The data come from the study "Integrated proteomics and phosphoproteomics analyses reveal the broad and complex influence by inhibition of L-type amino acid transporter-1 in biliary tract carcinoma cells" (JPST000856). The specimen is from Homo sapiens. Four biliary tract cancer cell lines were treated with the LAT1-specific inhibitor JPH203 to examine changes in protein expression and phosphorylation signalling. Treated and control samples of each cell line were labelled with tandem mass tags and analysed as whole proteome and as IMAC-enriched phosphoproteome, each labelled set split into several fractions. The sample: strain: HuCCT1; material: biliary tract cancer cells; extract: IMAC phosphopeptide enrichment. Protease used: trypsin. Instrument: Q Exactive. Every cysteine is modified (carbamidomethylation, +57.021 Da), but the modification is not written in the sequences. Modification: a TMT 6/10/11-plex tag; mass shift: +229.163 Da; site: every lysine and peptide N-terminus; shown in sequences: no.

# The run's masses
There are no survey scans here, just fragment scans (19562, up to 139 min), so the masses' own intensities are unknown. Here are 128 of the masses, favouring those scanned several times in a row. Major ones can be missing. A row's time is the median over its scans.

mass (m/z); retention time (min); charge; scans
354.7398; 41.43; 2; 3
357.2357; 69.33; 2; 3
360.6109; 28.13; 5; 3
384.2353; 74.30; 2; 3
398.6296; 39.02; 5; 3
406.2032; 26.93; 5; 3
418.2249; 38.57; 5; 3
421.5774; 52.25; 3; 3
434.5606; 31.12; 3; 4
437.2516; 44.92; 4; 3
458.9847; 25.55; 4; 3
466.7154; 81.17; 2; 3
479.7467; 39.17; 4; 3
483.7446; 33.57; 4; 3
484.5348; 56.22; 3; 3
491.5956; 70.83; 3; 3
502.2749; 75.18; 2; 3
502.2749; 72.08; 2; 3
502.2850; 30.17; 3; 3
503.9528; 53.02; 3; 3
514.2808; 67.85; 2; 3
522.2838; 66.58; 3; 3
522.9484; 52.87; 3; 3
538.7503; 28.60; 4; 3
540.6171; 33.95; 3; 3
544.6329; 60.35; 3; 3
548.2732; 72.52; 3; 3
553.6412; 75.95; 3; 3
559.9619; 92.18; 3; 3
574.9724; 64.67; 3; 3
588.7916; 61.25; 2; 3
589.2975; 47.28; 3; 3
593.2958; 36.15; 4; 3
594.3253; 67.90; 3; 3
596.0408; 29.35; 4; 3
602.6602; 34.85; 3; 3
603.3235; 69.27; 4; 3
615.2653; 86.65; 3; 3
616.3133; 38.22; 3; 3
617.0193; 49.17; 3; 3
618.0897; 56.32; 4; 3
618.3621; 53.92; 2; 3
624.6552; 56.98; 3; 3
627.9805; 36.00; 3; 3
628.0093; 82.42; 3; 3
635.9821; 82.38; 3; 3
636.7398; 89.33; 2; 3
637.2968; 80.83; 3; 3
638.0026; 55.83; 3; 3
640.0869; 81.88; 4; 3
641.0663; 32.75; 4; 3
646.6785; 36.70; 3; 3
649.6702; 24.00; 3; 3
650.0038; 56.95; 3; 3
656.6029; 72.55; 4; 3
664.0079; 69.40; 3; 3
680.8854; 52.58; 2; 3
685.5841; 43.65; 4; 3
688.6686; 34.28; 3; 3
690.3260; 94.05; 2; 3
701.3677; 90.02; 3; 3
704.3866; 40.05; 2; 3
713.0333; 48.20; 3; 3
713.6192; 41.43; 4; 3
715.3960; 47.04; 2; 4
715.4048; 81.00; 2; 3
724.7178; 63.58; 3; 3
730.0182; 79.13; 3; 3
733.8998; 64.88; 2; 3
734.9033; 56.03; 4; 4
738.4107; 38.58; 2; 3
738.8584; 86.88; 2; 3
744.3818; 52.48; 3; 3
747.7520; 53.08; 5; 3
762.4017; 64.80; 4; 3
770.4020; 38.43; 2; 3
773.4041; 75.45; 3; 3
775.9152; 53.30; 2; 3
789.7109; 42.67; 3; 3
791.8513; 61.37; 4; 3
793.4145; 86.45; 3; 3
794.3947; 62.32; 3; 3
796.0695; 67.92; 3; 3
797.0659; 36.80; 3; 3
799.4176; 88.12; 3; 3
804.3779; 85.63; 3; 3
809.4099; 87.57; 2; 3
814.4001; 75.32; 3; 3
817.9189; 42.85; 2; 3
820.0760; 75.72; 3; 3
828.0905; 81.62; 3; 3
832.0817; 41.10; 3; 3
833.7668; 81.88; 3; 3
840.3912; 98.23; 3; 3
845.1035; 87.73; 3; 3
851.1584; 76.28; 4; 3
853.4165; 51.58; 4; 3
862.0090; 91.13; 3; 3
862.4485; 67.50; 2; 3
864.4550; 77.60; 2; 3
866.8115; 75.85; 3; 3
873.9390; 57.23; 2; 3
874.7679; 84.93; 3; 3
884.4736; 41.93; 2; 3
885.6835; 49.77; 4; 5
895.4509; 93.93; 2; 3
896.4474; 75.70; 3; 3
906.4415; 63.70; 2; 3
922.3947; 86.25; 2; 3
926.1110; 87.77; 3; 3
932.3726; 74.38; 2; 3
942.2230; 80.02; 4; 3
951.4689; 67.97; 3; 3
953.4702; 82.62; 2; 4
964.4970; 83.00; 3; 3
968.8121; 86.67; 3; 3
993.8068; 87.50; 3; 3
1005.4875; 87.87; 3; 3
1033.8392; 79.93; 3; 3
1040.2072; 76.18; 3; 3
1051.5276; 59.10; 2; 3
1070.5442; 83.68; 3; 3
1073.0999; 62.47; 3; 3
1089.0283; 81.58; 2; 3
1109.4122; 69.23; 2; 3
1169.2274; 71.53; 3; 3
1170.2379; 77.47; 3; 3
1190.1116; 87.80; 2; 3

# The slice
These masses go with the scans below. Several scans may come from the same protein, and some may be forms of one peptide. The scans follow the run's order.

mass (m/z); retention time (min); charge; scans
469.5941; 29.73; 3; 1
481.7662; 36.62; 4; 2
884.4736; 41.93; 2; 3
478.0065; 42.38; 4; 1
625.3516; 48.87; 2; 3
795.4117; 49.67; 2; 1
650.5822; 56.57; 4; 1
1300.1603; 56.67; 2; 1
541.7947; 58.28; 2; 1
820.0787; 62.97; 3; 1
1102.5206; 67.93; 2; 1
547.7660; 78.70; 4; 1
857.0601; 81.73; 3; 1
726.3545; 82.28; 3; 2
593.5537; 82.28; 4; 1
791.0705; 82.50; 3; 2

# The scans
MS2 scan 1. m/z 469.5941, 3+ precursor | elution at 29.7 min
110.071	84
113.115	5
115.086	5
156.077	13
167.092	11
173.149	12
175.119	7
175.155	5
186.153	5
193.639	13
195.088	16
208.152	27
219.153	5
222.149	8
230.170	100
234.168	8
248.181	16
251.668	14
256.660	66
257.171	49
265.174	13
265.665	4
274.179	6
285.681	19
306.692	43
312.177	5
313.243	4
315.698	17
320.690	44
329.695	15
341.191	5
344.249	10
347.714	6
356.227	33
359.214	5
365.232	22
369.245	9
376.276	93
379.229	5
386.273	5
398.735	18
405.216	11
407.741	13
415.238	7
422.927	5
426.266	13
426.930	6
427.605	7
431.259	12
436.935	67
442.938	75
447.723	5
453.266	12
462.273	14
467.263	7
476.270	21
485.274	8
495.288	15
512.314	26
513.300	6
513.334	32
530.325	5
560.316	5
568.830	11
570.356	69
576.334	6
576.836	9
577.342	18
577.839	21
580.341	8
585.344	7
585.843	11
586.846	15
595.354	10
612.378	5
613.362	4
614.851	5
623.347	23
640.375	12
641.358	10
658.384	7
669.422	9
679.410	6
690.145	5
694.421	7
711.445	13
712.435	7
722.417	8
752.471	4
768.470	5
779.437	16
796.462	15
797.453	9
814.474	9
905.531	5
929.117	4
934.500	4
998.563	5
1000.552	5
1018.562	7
Leading candidate: RGS(ph)QVGHK
How sure: 0.99
Runners-up: none
Fragment ions: 110.071 = H immonium, 167.092 = internal-GH-CO, 193.639 = b1++, 195.088 = internal-GH, 222.149 = b2++, 230.170 = whole tag, 256.660 = b3-H3PO4++, 257.171 = y2++, 285.681 = y3++, 320.690 = b4-H3PO4++, 376.276 = y1, 386.273 = b1, 398.735 = b6-H3PO4++, 426.266 = b2-NH3, 436.935 = parent-H3PO4+++, 447.723 = b6++, 467.263 = b7-H3PO4++, 512.314 = b3-H3PO4, 513.334 = y2, 570.356 = y3, 640.375 = b4-H3PO4, 669.422 = y4, 796.462 = b6-H3PO4

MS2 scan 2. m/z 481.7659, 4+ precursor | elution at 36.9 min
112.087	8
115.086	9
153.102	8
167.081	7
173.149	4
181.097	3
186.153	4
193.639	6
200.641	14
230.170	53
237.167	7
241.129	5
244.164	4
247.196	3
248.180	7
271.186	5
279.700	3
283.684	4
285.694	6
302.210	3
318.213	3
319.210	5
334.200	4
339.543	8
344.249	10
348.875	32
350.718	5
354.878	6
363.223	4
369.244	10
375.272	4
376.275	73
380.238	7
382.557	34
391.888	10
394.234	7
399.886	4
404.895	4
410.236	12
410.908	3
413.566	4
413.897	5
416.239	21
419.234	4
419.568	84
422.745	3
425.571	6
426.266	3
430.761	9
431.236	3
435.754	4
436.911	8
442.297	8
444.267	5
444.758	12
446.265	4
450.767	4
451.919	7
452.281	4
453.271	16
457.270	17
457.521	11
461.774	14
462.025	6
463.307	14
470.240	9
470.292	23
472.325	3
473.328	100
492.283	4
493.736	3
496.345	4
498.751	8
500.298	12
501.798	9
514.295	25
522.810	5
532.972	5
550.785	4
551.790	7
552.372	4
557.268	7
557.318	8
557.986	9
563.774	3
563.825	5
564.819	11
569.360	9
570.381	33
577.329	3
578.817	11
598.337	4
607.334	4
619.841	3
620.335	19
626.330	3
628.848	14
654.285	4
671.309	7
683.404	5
Leading candidate: RTVNSTRET(ph)PPK
How sure: 0.95
Runners-up: RTVNST(ph)RETPPK (confidence 0.05)
Fragment ions (best match): 112.087 = R-NH3 immonium, 193.639 = b1++, 230.170 = whole tag, 237.167 = y2++, 244.164 = b2++, 285.694 = y3++, 348.875 = b7+++, 350.718 = b4++, 376.275 = y1, 391.888 = b8+++, 394.234 = b5++, 435.754 = b6-H2O++, 444.758 = b6++, 457.270 = parent-H3PO4++++, 457.521 = parent-H3PO4++++ 13C, 470.292 = b2-NH3, 473.328 = y2, 514.295 = b7-NH3++, 522.810 = b7++, 552.372 = y3-H2O, 563.825 = y8-H3PO4++, 569.360 = b3-NH3, 570.381 = y3, 578.817 = b8-NH3++, 628.848 = b9-H3PO4++, 683.404 = b4-NH3

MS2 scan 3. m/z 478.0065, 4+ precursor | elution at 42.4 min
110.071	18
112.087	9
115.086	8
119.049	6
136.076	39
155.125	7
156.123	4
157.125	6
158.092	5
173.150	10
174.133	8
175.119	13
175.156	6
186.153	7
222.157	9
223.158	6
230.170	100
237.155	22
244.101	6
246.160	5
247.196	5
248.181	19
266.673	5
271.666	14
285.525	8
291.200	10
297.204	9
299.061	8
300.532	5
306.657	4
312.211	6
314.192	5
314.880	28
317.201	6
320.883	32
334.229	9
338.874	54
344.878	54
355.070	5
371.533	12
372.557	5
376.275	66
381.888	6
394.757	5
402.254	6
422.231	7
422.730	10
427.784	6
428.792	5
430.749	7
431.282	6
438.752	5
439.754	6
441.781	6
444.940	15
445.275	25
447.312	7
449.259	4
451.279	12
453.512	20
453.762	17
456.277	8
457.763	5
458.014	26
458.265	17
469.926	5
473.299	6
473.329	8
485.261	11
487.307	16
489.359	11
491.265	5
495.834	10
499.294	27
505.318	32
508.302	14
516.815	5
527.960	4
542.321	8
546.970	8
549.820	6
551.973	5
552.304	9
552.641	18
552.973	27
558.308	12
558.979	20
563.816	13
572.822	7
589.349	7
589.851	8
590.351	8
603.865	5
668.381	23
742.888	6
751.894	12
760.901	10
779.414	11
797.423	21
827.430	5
Leading candidate: SRS(ph)KDEYEK
How sure: 0.99
Runners-up: none
Fragment ions: 112.087 = R-NH3 immonium, 136.076 = Y immonium, 230.170 = whole tag, 237.155 = b2++, 271.666 = b3-H3PO4++, 317.201 = b1, 371.533 = b5+++, 376.275 = y1, 453.512 = parent-H3PO4++++, 453.762 = parent-H3PO4++++ 13C, 456.277 = b2-NH3, 473.299 = b2, 487.307 = y2-H2O, 505.318 = y2, 542.321 = b3-H3PO4, 668.381 = y3, 779.414 = y4-H2O, 797.423 = y4

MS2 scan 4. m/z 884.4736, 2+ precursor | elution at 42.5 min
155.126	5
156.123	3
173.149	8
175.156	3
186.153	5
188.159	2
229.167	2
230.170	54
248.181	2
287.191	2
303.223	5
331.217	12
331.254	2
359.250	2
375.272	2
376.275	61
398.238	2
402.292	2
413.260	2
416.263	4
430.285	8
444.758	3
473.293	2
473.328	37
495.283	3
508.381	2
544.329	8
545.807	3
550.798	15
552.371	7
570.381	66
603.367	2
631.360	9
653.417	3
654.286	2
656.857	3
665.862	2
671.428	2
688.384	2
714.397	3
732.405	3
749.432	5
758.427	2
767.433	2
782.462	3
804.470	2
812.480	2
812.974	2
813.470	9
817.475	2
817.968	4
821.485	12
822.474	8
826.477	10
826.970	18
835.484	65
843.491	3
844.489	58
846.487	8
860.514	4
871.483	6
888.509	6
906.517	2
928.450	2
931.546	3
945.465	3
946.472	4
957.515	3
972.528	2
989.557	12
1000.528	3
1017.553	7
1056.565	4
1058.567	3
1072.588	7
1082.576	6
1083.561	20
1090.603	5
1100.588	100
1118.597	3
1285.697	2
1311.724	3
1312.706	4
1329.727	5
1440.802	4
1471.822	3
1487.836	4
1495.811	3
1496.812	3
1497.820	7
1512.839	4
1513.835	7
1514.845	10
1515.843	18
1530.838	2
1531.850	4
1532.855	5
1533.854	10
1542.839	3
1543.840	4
Compared with scan 2, this peptide measures about 156.10 Da lighter. The peaks in common include that scan's y1, y2 and y3. Shifted by that mass, divided by the ion's charge: scan 2's b7++ to 444.758 (b6++ here).
Leading candidate: TVNSTRET(ph)PPK
How sure: 0.99
Runners-up: none
Fragment ions: 230.170 = whole tag, 303.223 = a1, 331.217 = b1, 359.250 = y1-NH3, 376.275 = y1, 402.292 = a2, 430.285 = b2, 444.758 = b6++, 473.328 = y2, 544.329 = b3, 550.798 = b8-H3PO4++, 552.371 = y3-H2O, 570.381 = y3, 603.367 = a4, 631.360 = b4, 653.417 = y4-H3PO4, 714.397 = b5-H2O, 732.405 = b5, 782.462 = y5-H3PO4, 835.484 = parent-H3PO4++, 860.514 = a6, 871.483 = b6-NH3, 888.509 = b6, 989.557 = a7, 1000.528 = b7-NH3, 1017.553 = b7, 1100.588 = b8-H3PO4

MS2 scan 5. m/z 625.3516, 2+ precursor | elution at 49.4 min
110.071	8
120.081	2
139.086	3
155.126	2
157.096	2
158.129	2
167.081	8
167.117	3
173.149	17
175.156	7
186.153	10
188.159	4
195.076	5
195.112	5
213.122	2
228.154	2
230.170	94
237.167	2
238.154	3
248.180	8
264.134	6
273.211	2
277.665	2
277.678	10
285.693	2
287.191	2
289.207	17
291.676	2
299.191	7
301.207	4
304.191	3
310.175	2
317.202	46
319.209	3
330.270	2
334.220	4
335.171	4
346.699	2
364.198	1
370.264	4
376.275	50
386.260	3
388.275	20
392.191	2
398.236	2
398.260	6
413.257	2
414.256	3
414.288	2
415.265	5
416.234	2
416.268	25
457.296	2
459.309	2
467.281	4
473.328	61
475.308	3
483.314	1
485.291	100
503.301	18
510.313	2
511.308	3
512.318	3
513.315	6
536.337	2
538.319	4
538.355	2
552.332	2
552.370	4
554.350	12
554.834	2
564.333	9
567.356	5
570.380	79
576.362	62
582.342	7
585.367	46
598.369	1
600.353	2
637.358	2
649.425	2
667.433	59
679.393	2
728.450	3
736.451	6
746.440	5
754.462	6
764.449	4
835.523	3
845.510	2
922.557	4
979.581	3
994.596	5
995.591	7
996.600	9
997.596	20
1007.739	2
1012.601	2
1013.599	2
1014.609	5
Leading candidate: SVS(ph)PPPK
How sure: 0.99
Runners-up: none
Fragment ions: 167.117 = internal-PP-CO, 195.112 = internal-PP, 230.170 = whole tag, 289.207 = a1, 317.202 = b1, 334.220 = y4++, 376.275 = y1, 388.275 = a2, 398.260 = b2-H2O, 416.268 = b2, 473.328 = y2, 485.291 = b3-H3PO4, 552.370 = y3-H2O, 570.380 = y3, 576.362 = parent-H3PO4++, 582.342 = b4-H3PO4, 649.425 = y4-H2O, 667.433 = y4, 679.393 = b5-H3PO4, 736.451 = y5-H3PO4, 835.523 = y6-H3PO4

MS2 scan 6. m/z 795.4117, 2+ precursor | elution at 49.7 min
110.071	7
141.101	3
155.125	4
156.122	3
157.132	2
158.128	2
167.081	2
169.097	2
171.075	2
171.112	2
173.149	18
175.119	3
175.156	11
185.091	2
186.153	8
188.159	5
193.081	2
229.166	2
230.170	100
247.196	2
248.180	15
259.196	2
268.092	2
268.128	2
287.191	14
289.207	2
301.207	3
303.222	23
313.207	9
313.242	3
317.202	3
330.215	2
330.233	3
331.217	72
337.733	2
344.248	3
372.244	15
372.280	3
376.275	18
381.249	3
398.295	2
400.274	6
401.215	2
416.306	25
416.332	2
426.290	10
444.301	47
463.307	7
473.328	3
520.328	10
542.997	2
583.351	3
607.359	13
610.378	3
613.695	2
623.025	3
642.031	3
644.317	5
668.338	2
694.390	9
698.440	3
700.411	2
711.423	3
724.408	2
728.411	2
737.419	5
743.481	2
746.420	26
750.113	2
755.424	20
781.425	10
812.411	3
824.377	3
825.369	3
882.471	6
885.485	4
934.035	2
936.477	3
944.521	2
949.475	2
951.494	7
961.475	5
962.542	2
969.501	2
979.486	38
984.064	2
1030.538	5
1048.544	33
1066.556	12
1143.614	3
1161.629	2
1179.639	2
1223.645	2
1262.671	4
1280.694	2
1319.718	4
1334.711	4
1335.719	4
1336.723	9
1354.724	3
Leading candidate: TLPS(ph)TSSSGSK
How sure: 0.95
Runners-up: none
Fragment ions: 230.170 = whole tag, 303.222 = a1, 331.217 = b1, 376.275 = y1, 416.306 = a2, 426.290 = b2-H2O, 444.301 = b2, 463.307 = y2, 520.328 = y3, 607.359 = y4, 610.378 = b4-H3PO4, 694.390 = y5, 711.423 = b5-H3PO4, 746.420 = parent-H3PO4++, 781.425 = y6, 882.471 = y7, 885.485 = b7-H3PO4, 951.494 = y8-H3PO4, 1048.544 = y9-H3PO4, 1161.629 = y10-H3PO4

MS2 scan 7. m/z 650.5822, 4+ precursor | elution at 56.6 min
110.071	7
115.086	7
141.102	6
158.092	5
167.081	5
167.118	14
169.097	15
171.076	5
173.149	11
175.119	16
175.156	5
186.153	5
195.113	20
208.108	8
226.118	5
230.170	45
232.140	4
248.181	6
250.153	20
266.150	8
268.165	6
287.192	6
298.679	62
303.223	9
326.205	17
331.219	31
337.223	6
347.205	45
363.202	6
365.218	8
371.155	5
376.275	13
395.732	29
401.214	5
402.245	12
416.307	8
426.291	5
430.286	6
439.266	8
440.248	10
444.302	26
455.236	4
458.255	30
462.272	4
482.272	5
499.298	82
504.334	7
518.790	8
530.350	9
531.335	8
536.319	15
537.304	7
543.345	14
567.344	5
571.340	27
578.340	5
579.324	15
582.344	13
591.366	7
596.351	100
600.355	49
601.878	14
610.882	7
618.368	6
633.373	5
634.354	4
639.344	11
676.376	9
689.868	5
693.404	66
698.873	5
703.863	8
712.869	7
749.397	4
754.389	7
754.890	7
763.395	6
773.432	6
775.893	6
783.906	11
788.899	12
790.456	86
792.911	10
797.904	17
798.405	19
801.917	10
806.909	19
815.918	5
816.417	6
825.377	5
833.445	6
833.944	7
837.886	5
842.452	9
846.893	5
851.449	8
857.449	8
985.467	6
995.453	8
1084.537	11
Leading candidate: TLSS(ph)PSNRPSGETSVPPPPAVGR
How sure: 0.50
Runners-up: TLSSPS(ph)NRPSGETSVPPPPAVGR (confidence 0.25); TLSSPSNRPS(ph)GETSVPPPPAVGR (confidence 0.15)
Fragment ions (best match): 141.102 = internal-PA-CO, 158.092 = y1-NH3, 167.118 = internal-PP-CO, 169.097 = internal-PA, 175.119 = y1, 195.113 = internal-PP, 230.170 = whole tag, 232.140 = y2, 250.153 = y5++, 266.150 = internal-PPA, 268.165 = internal-PAV, 298.679 = y6++, 303.223 = a1, 331.219 = b1, 347.205 = y7++, 363.202 = internal-PPPA, 365.218 = internal-PPAV, 371.155 = internal-PSGE, 395.732 = y8++, 402.245 = y4, 416.307 = a2, 426.291 = b2-H2O, 444.302 = b2, 455.236 = internal-PSNR, 462.272 = internal-PPPAV, 482.272 = y5-NH3, 499.298 = y5, 531.335 = b3, 579.324 = y6-NH3, 596.351 = y6, 600.355 = b4-H3PO4, 676.376 = y7-NH3, 693.404 = y7, 712.869 = b12-H3PO4++, 763.395 = b13-H3PO4++, 773.432 = y8-NH3, 790.456 = y8, 806.909 = b14-H3PO4++, 846.893 = b14-H2O++

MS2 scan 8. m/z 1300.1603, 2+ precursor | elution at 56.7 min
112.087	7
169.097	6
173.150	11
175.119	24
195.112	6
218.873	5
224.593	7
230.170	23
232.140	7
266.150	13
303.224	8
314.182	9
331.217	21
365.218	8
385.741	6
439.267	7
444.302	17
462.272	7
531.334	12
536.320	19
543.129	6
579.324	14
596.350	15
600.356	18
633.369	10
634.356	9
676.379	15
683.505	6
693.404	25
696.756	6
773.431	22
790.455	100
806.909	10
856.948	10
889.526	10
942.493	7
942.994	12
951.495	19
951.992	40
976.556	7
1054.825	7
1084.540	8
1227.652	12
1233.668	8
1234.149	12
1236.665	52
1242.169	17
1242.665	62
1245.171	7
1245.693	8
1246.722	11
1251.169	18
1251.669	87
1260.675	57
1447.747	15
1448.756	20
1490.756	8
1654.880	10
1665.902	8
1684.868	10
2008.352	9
Leading candidate: TLSS(ph)PSNRPSGETSVPPPPAVGR
How sure: 0.90
Runners-up: TLSSPS(ph)NRPSGETSVPPPPAVGR (confidence 0.05)
Fragment ions (best match): 112.087 = R-NH3 immonium, 175.119 = y1, 230.170 = whole tag, 232.140 = y2, 266.150 = internal-PPA, 303.224 = a1, 314.182 = y3-NH3, 331.217 = b1, 365.218 = internal-PPAV, 444.302 = b2, 462.272 = internal-PPPAV, 531.334 = b3, 579.324 = y6-NH3, 596.350 = y6, 600.356 = b4-H3PO4, 676.379 = y7-NH3, 693.404 = y7, 773.431 = y8-NH3, 790.455 = y8, 806.909 = b14-H3PO4++, 889.526 = y9, 942.493 = y19-H2O++, 942.994 = y19-H2O++ 13C, 951.495 = y19++, 951.992 = y19++ 13C, 976.556 = y10, 1251.169 = parent-H3PO4++, 1447.747 = y15, 1448.756 = y15 13C

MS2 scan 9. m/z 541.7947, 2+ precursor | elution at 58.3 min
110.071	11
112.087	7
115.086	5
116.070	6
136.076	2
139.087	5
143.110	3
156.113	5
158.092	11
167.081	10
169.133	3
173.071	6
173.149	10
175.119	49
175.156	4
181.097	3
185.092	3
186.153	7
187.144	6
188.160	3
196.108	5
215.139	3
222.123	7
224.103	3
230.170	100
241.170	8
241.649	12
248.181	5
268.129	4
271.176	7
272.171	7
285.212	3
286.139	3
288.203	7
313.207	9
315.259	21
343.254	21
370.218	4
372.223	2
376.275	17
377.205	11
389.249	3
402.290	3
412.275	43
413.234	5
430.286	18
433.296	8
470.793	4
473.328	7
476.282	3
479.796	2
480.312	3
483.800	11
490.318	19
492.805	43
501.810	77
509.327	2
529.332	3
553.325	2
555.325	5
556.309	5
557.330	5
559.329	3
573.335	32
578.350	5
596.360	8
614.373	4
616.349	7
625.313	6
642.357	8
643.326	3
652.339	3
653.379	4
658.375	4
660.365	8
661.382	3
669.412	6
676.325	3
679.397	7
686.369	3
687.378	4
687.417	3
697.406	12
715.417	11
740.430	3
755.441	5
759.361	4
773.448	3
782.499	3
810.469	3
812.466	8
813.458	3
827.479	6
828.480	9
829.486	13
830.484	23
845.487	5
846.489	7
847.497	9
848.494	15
Leading candidate: IS(ph)TSPIR
How sure: 0.35
Runners-up: IS(ph)VGELR (confidence 0.15); ISTS(ph)PIR (confidence 0.05); other (confidence 0.45)
Fragment ions (best match): 112.087 = R-NH3 immonium, 158.092 = y1-NH3, 175.119 = y1, 230.170 = whole tag, 268.129 = internal-TSP-H2O, 271.176 = y2-NH3, 286.139 = internal-TSP, 288.203 = y2, 315.259 = a1, 343.254 = b1, 412.275 = b2-H3PO4, 492.805 = parent-H3PO4++, 555.325 = y5-H2O, 556.309 = y5-NH3, 573.335 = y5, 642.357 = y6-H3PO4, 697.406 = b5-H3PO4

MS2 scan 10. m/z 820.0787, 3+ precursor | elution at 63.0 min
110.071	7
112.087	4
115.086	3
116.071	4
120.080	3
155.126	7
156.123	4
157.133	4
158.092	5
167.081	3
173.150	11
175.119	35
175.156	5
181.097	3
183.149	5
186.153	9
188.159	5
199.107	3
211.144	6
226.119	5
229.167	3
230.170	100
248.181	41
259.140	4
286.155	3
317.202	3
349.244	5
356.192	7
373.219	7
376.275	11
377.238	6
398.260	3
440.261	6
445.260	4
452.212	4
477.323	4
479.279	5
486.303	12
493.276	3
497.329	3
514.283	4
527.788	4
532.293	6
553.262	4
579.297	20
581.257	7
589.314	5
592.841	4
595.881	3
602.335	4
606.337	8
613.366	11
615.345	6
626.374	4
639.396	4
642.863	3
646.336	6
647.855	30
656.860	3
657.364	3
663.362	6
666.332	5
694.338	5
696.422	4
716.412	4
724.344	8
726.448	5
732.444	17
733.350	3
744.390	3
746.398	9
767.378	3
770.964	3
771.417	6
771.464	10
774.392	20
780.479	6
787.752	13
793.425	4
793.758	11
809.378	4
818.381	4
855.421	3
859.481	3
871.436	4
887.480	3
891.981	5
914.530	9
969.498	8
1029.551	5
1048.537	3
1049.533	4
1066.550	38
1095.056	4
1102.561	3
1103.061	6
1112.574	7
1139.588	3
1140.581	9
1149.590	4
Leading candidate: FSDSTSKT(ph)PPQEELPTR
How sure: 0.98
Runners-up: none
Fragment ions: 112.087 = R-NH3 immonium, 120.080 = F immonium, 158.092 = y1-NH3, 175.119 = y1, 230.170 = whole tag, 259.140 = y2-NH3, 349.244 = a1, 356.192 = y3-NH3, 373.219 = y3, 377.238 = b1, 452.212 = internal-PPQE, 486.303 = y4, 579.297 = b3, 581.257 = internal-PPQEE, 606.337 = b7++, 615.345 = y5, 647.855 = b8-H3PO4++, 666.332 = b4, 694.338 = internal-PPQEEL, 744.390 = y6, 767.378 = b5, 855.421 = y7-NH3, 969.498 = y8, 1048.537 = y9-H2O, 1049.533 = y9-NH3, 1066.550 = y9, 1149.590 = y10-H3PO4

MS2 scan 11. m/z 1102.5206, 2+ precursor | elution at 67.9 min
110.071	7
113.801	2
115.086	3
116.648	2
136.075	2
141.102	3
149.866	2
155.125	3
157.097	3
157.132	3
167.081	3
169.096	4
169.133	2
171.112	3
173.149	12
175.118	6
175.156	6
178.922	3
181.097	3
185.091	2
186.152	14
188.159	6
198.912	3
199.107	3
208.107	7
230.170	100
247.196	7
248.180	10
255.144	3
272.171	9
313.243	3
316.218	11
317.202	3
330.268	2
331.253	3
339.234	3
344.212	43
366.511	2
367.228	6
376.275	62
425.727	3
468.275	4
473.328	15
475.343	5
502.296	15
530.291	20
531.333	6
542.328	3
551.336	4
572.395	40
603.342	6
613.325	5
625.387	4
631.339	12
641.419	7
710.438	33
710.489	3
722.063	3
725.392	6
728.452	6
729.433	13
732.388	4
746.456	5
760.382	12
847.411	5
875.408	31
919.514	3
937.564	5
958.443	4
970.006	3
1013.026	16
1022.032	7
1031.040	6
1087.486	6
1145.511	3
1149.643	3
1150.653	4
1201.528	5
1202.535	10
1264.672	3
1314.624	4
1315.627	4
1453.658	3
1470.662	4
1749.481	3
Leading candidate: NWTEDM(ox)EGGISS(ph)PVK
How sure: 0.95
Runners-up: none
Fragment ions: 230.170 = whole tag, 316.218 = a1, 344.212 = b1, 376.275 = y1, 475.343 = y2, 502.296 = a2, 530.291 = b2, 572.395 = y3, 603.342 = a3, 613.325 = b3-H2O, 631.339 = b3, 641.419 = y4-H3PO4, 728.452 = y5-H3PO4, 732.388 = a4, 760.382 = b4, 847.411 = a5, 875.408 = b5, 958.443 = b6-CH4SO, 1087.486 = b7-CH4SO, 1201.528 = b9-CH4SO

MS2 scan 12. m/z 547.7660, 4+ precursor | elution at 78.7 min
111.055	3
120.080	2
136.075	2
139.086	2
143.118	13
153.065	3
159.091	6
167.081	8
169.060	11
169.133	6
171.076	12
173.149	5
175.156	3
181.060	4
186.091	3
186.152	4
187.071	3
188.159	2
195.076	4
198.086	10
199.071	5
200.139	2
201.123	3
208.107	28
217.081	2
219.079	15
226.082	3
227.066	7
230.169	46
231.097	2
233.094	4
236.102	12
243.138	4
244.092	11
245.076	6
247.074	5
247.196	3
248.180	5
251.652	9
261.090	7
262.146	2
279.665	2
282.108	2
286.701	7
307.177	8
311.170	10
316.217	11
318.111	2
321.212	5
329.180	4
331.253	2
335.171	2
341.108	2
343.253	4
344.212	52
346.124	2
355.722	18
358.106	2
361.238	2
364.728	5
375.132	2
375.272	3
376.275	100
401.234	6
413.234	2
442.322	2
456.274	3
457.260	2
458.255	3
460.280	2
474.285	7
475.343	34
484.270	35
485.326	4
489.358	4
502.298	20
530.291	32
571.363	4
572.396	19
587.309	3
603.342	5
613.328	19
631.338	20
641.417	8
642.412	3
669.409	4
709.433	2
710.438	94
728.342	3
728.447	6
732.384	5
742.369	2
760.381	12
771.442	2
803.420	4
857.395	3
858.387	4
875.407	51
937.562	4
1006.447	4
Compared with scan 11, this peptide measures about 15.99 Da lighter. The peaks in common include scan 11's b1, b2, b3, b4, b5, y1, y2 and y3.
Leading candidate: NWTEDMEGGISS(ph)PVK
How sure: 0.98
Runners-up: none
Fragment ions: 159.091 = W immonium, 169.060 = internal-EG-H2O, 187.071 = internal-EG, 201.123 = internal-IS, 217.081 = internal-ED-CO, 219.079 = internal-DM-CO, 226.082 = internal-EGG-H2O, 227.066 = internal-ED-H2O, 230.169 = whole tag, 231.097 = internal-TE, 233.094 = internal-ME-CO, 244.092 = internal-EGG, 245.076 = internal-ED, 247.074 = internal-DM, 261.090 = internal-ME, 286.701 = y3++, 316.217 = a1, 318.111 = internal-MEG, 321.212 = y4-H3PO4++, 344.212 = b1, 346.124 = internal-TED, 364.728 = y5-H3PO4++, 375.132 = internal-MEGG, 376.275 = y1, 475.343 = y2, 502.298 = a2, 530.291 = b2, 572.396 = y3, 603.342 = a3, 613.328 = b3-H2O, 631.338 = b3, 641.417 = y4-H3PO4, 728.447 = y5-H3PO4, 732.384 = a4, 742.369 = b4-H2O, 760.381 = b4, 857.395 = b5-H2O, 858.387 = b5-NH3, 875.407 = b5, 1006.447 = b6

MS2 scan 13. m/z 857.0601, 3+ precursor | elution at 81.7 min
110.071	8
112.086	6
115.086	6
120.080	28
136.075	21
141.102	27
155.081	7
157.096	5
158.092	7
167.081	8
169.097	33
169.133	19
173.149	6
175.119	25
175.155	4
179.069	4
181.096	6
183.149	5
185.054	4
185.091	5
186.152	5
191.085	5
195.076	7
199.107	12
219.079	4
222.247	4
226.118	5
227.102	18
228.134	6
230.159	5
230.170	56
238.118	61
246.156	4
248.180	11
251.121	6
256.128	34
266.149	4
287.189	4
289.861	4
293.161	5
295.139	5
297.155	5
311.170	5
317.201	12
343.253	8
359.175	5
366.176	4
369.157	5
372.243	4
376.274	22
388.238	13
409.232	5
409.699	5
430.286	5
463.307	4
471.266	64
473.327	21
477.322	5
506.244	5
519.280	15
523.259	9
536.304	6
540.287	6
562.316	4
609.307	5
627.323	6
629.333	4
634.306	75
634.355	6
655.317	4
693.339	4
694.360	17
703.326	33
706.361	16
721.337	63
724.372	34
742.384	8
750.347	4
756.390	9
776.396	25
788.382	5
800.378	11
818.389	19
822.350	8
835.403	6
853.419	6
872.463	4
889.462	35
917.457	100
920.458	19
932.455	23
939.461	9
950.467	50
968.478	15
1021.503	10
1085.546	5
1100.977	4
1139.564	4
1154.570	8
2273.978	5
Leading candidate: SAMDSPVPASMFAPEPSS(ph)PGAAR
How sure: 0.95
Runners-up: none
Fragment ions: 112.086 = R-NH3 immonium, 120.080 = F immonium, 141.102 = internal-PA-CO, 155.081 = internal-PG, 157.096 = internal-SP-CO, 158.092 = y1-NH3, 167.081 = internal-SP-H2O, 169.097 = internal-PA, 175.119 = y1, 185.091 = internal-SP, 191.085 = internal-SM-CO, 199.107 = internal-PE-CO, 219.079 = internal-SM, 226.118 = internal-PGA, 227.102 = internal-PE, 230.170 = whole tag, 238.118 = internal-PAS-H2O, 246.156 = y2, 256.128 = internal-PAS, 297.155 = internal-PGAA, 317.201 = b1, 388.238 = b2, 471.266 = y5, 519.280 = b3, 540.287 = y6-H3PO4, 627.323 = y7-H3PO4, 634.306 = b4, 693.339 = a5, 703.326 = b5-H2O, 721.337 = b5, 724.372 = y8-H3PO4, 800.378 = b6-H2O, 818.389 = b6, 822.350 = y8, 853.419 = y9-H3PO4, 889.462 = a7, 917.457 = b7, 950.467 = y10-H3PO4, 1021.503 = y11-H3PO4, 1085.546 = b9, 1154.570 = b10-H2O

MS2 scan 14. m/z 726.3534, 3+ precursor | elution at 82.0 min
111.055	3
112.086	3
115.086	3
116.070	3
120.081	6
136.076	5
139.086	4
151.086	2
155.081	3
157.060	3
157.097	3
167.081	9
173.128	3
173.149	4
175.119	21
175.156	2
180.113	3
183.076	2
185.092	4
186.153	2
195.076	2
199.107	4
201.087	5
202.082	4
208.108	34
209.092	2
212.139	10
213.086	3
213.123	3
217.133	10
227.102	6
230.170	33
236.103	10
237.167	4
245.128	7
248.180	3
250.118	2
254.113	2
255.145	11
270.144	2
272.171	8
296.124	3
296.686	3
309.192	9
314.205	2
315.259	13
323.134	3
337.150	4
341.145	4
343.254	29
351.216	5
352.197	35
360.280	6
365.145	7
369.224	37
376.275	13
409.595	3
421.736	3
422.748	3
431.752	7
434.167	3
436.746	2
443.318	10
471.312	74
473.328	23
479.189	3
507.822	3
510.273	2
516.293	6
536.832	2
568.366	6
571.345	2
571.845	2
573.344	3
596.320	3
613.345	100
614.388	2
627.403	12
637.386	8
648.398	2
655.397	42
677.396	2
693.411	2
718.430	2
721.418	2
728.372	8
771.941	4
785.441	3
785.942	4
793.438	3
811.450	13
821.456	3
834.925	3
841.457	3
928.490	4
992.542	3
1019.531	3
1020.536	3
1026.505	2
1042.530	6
Leading candidate: LQPSSS(ph)PENSLDPFPPR
How sure: 0.80
Runners-up: LQPSS(ph)SPENSLDPFPPR (confidence 0.15)
Fragment ions (best match): 112.086 = R-NH3 immonium, 120.081 = F immonium, 157.097 = internal-PS-CO, 167.081 = internal-PS-H2O, 175.119 = y1, 185.092 = internal-PS, 199.107 = internal-PE-CO, 202.082 = internal-NS, 209.092 = internal-PE-H2O, 213.086 = internal-DP, 217.133 = internal-PF-CO, 227.102 = internal-PE, 230.170 = whole tag, 245.128 = internal-PF, 255.145 = y2-NH3, 272.171 = y2, 315.259 = a1, 323.134 = internal-PEN-H2O, 341.145 = internal-PEN, 343.254 = b1, 351.216 = y3-H2O, 352.197 = y3-NH3, 369.224 = y3, 443.318 = a2, 471.312 = b2, 516.293 = y4, 568.366 = b3, 596.320 = y5-NH3, 613.345 = y5, 627.403 = a4, 637.386 = b4-H2O, 655.397 = b4, 728.372 = y6, 811.450 = b6-H3PO4, 841.457 = y7, 928.490 = y8, 1042.530 = y9

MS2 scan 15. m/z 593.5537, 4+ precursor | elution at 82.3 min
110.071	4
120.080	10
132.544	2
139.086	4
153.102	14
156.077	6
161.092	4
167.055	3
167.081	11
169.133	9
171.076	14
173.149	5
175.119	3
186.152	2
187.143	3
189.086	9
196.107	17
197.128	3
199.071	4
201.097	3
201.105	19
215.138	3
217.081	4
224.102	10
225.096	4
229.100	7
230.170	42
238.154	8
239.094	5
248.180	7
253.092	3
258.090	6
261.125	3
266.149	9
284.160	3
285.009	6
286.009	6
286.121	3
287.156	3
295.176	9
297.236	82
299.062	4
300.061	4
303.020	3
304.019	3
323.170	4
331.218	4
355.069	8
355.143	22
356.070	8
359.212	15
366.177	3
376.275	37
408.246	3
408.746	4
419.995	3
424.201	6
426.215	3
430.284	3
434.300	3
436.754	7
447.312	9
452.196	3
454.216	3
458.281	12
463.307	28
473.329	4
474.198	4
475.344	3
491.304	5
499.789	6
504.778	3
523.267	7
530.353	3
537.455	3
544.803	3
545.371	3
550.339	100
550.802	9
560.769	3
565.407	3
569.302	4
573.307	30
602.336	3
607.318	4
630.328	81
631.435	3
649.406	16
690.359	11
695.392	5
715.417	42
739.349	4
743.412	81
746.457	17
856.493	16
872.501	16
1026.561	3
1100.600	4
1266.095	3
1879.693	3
Leading candidate: EVDGLLTSEPMGS(ph)PVSSK
How sure: 0.99
Runners-up: none
Fragment ions: 161.092 = internal-TS-CO, 169.133 = internal-PV-CO, 171.076 = internal-TS-H2O, 187.143 = internal-LT-CO, 189.086 = internal-TS, 197.128 = internal-PV, 199.071 = internal-SE-H2O, 201.105 = internal-PM-CO, 215.138 = internal-LT, 217.081 = internal-SE, 229.100 = internal-PM, 230.170 = whole tag, 266.149 = internal-PVS-H2O, 284.160 = internal-PVS, 286.121 = internal-PMG, 331.218 = a1, 356.070 = internal-MGS(ph), 359.212 = b1, 376.275 = y1, 408.246 = y6-H3PO4++, 430.284 = a2, 436.754 = y7-H3PO4++, 458.281 = b2, 463.307 = y2, 550.339 = y3, 550.802 = y9-H3PO4++, 573.307 = b3, 602.336 = a4, 630.328 = b4, 649.406 = y4, 715.417 = a5, 743.412 = b5, 746.457 = y5, 856.493 = b6, 872.501 = y7-H3PO4, 1026.561 = b8-H2O, 1100.600 = y9-H3PO4

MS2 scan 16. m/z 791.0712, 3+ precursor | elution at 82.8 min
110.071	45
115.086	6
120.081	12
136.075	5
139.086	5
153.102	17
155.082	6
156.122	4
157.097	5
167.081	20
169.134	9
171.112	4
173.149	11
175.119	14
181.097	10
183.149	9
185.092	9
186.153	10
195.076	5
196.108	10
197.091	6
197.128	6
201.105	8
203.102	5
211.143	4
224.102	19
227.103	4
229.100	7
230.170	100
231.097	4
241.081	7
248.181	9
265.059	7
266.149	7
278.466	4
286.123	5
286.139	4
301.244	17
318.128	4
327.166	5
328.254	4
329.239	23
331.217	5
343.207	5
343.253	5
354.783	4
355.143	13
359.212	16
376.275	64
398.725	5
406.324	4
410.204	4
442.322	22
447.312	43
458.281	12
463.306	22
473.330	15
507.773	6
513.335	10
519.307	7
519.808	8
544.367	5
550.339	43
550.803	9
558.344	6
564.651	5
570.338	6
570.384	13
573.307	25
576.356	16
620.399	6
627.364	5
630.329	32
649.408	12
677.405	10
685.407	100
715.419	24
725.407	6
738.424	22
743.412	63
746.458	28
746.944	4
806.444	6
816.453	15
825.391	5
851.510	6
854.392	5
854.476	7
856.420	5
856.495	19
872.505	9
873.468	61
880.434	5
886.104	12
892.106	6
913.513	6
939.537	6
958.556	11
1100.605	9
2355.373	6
The same neutral mass as scan 15, in a different charge state. Shared peaks include scan 15's b4, b5, b6, y1, y2, y3, y4 and y5.
Leading candidate: EVDGLLTSEPMGS(ph)PVSSK
How sure: 0.95
Runners-up: none
Fragment ions: 230.170 = whole tag, 286.123 = internal-PMG, 286.139 = internal-DGL, 318.128 = internal-TSE, 331.217 = a1, 359.212 = b1, 376.275 = y1, 458.281 = b2, 463.306 = y2, 550.339 = y3, 550.803 = y9-H3PO4++, 573.307 = b3, 630.329 = b4, 649.408 = y4, 715.419 = a5, 725.407 = b5-H2O, 743.412 = b5, 746.458 = y5, 856.495 = b6, 872.505 = y7-H3PO4, 939.537 = b7-H2O, 1100.605 = y9-H3PO4

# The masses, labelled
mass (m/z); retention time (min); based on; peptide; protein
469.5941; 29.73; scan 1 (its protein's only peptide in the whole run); RGS(ph)QVGHK; RRP12 (rests on one peptide)
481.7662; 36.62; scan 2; RTVNSTRET(ph)PPK (site uncertain); HP1BP3
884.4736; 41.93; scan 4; TVNSTRET(ph)PPK; HP1BP3
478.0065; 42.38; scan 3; SRS(ph)KDEYEK; SRSF6
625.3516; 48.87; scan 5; SVS(ph)PPPK; SRSF6
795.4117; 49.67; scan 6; TLPS(ph)TSSSGSK; NFIC
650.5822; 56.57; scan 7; TLSS(ph)PSNRPSGETSVPPPPAVGR (site uncertain); ATXN2L
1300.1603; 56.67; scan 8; TLSS(ph)PSNRPSGETSVPPPPAVGR (site uncertain); ATXN2L
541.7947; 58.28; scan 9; IS(ph)TSPIR (only a guess); TTN (or a close relative), if the peptide is right
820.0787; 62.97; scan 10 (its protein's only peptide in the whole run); FSDSTSKT(ph)PPQEELPTR; RBBP8 (rests on one peptide)
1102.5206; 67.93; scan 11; NWTEDM(ox)EGGISS(ph)PVK; NFIC
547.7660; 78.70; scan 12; NWTEDMEGGISS(ph)PVK; NFIC
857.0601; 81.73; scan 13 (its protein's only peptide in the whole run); SAMDSPVPASMFAPEPSS(ph)PGAAR; GTPBP1 (rests on one peptide)
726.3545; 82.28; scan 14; LQPSSS(ph)PENSLDPFPPR (site uncertain); ATXN2L
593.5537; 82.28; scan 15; EVDGLLTSEPMGS(ph)PVSSK; ATXN2L
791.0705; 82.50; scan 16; EVDGLLTSEPMGS(ph)PVSSK; ATXN2L

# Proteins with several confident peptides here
- Scans 2 and 4: 2 peptides of Heterochromatin protein 1-binding protein 3 (HP1BP3, Q5SSJ5). These scans cover residues 43-54 of its 553 residues.
- Scans 3 and 5: 2 peptides of Serine/arginine-rich splicing factor 6 (SRSF6, Q13247). These scans cover residues 263-271 and 314-320 of its 344 residues.
- Scans 6, 11 and 12: 2 peptides of Nuclear factor 1 C-type (NFIC, P08651). These scans cover residues 270-280 and 312-326 of its 508 residues.
- Scans 7, 8, 14, 15 and 16: 3 peptides of Ataxin-2-like protein (ATXN2L, Q8WWM7). These scans cover residues 421-443, 554-570 and 582-599 of its 1075 residues.